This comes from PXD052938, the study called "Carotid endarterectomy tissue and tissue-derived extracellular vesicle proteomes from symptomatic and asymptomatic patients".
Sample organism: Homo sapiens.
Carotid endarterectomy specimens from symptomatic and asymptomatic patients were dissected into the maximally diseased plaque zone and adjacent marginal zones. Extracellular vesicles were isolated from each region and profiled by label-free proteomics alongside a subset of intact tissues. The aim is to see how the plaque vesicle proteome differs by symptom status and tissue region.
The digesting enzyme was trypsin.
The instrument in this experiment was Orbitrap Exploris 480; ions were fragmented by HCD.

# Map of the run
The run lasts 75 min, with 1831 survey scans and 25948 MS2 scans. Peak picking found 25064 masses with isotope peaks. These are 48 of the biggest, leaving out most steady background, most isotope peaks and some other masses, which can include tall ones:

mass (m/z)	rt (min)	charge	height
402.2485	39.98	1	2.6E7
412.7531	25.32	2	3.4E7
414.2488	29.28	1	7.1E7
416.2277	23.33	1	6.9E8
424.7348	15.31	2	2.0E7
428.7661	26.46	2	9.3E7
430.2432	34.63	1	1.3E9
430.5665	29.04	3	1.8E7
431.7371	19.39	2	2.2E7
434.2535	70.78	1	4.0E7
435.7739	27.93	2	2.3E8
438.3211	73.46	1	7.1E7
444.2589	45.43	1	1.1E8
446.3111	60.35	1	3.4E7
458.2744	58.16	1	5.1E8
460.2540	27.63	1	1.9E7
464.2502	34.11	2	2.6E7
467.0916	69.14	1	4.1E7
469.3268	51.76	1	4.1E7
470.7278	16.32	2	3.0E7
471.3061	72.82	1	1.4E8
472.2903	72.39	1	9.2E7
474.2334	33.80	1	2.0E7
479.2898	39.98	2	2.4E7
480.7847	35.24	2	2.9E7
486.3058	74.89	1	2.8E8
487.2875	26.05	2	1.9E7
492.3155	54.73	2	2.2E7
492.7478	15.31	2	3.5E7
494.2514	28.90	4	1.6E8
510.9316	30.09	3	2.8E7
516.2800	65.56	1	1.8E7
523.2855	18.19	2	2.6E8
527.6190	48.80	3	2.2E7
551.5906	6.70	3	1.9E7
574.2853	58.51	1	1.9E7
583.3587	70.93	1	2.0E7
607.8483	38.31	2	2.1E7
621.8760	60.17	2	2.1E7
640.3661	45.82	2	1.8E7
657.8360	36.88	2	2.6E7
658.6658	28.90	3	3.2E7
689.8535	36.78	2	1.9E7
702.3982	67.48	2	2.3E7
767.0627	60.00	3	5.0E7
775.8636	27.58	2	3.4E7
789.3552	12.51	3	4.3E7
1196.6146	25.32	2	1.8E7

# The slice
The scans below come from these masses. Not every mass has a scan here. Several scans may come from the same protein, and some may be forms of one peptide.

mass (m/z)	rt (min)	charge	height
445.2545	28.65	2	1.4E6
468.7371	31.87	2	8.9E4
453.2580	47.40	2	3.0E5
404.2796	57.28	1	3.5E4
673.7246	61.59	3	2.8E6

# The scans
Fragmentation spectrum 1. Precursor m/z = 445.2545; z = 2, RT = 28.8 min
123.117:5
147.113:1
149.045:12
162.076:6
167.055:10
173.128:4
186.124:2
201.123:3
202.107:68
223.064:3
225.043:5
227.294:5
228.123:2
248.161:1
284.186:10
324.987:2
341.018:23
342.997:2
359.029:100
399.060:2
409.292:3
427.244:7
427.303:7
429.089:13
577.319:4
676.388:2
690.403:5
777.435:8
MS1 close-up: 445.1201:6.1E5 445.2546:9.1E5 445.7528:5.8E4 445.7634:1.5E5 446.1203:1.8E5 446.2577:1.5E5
Proposed sequence: no peptide assigned

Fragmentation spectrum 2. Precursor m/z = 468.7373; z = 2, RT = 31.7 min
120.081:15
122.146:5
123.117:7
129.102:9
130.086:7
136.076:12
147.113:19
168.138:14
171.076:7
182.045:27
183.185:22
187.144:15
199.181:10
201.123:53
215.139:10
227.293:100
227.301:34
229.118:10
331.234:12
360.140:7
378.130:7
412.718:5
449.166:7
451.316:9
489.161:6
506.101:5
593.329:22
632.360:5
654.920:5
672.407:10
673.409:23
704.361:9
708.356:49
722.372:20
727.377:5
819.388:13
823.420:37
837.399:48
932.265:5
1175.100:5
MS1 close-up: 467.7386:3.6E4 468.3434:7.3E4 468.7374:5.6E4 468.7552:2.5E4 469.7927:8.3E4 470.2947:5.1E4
Proposed sequence: VEDFDALK - almost certain
Peak annotations:
m/z 120.081: F immonium
m/z 129.102: y1-H2O
m/z 130.086: y1-NH3
m/z 147.113: y1
m/z 201.123: a2
m/z 229.118: b2
m/z 331.234: y3
m/z 378.130: int. DFD
m/z 449.166: int. DFDA
m/z 593.329: y5
m/z 708.356: y6
m/z 819.388: y7-H2O
m/z 837.399: y7

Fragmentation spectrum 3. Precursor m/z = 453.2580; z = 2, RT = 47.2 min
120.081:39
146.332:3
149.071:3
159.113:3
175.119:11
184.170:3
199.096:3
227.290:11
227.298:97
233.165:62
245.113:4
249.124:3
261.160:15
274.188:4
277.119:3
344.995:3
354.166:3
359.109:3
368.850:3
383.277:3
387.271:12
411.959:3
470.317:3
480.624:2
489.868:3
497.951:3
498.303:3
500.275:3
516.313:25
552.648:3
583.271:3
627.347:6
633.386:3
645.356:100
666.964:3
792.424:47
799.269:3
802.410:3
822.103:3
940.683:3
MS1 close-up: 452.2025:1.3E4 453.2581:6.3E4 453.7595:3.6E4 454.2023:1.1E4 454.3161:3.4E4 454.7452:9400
Proposed sequence: LFEELVR - almost certain
Peak annotations:
m/z 120.081: F immonium
m/z 175.119: y1
m/z 233.165: a2
m/z 249.124: int. FE-CO
m/z 261.160: b2
m/z 274.188: y2
m/z 277.119: int. FE
m/z 387.271: y3
m/z 498.303: y4-H2O
m/z 516.313: y4
m/z 627.347: y5-H2O
m/z 645.356: y5
m/z 792.424: y6

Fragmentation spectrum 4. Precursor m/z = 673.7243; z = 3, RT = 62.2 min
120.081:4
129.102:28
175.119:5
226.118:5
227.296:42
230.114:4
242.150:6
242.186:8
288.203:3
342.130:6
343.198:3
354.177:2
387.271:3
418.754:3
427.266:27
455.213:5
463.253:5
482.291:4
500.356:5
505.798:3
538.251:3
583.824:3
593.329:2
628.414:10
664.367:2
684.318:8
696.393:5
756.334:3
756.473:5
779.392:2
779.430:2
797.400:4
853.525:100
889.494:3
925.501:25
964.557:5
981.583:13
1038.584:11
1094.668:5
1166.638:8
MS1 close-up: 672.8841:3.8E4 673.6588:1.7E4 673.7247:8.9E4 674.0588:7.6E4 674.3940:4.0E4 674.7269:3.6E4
Proposed sequence: LKPEDITQIQPQQLVLR - almost certain
Peak annotations:
m/z 175.119: y1
m/z 226.118: int. QP
m/z 230.114: int. TQ
m/z 242.150: int. QI
m/z 242.186: b2
m/z 288.203: y2
m/z 342.130: int. PED
m/z 343.198: int. ITQ
m/z 354.177: int. QPQ
m/z 387.271: y3
m/z 418.754: y7-NH3 2+
m/z 427.266: y7 2+
m/z 455.213: int. PEDI
m/z 463.253: b8 2+
m/z 500.356: y4
m/z 583.824: b10 2+
m/z 593.329: y15 3+
m/z 628.414: y5
m/z 684.318: int. PEDITQ
m/z 696.393: b6
m/z 756.473: y6
m/z 779.430: b7-H2O
m/z 853.525: y7
m/z 889.494: y15 2+
m/z 925.501: b8
m/z 964.557: y8-NH3
m/z 981.583: y8
m/z 1038.584: b9
m/z 1094.668: y9
m/z 1166.638: b10

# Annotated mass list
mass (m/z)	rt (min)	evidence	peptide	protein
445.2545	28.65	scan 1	unknown	-
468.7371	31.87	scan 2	VEDFDALK	ITGAX
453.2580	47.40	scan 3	LFEELVR	a variant or close relative of PKM
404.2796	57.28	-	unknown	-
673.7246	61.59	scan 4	LKPEDITQIQPQQLVLR	ITGB1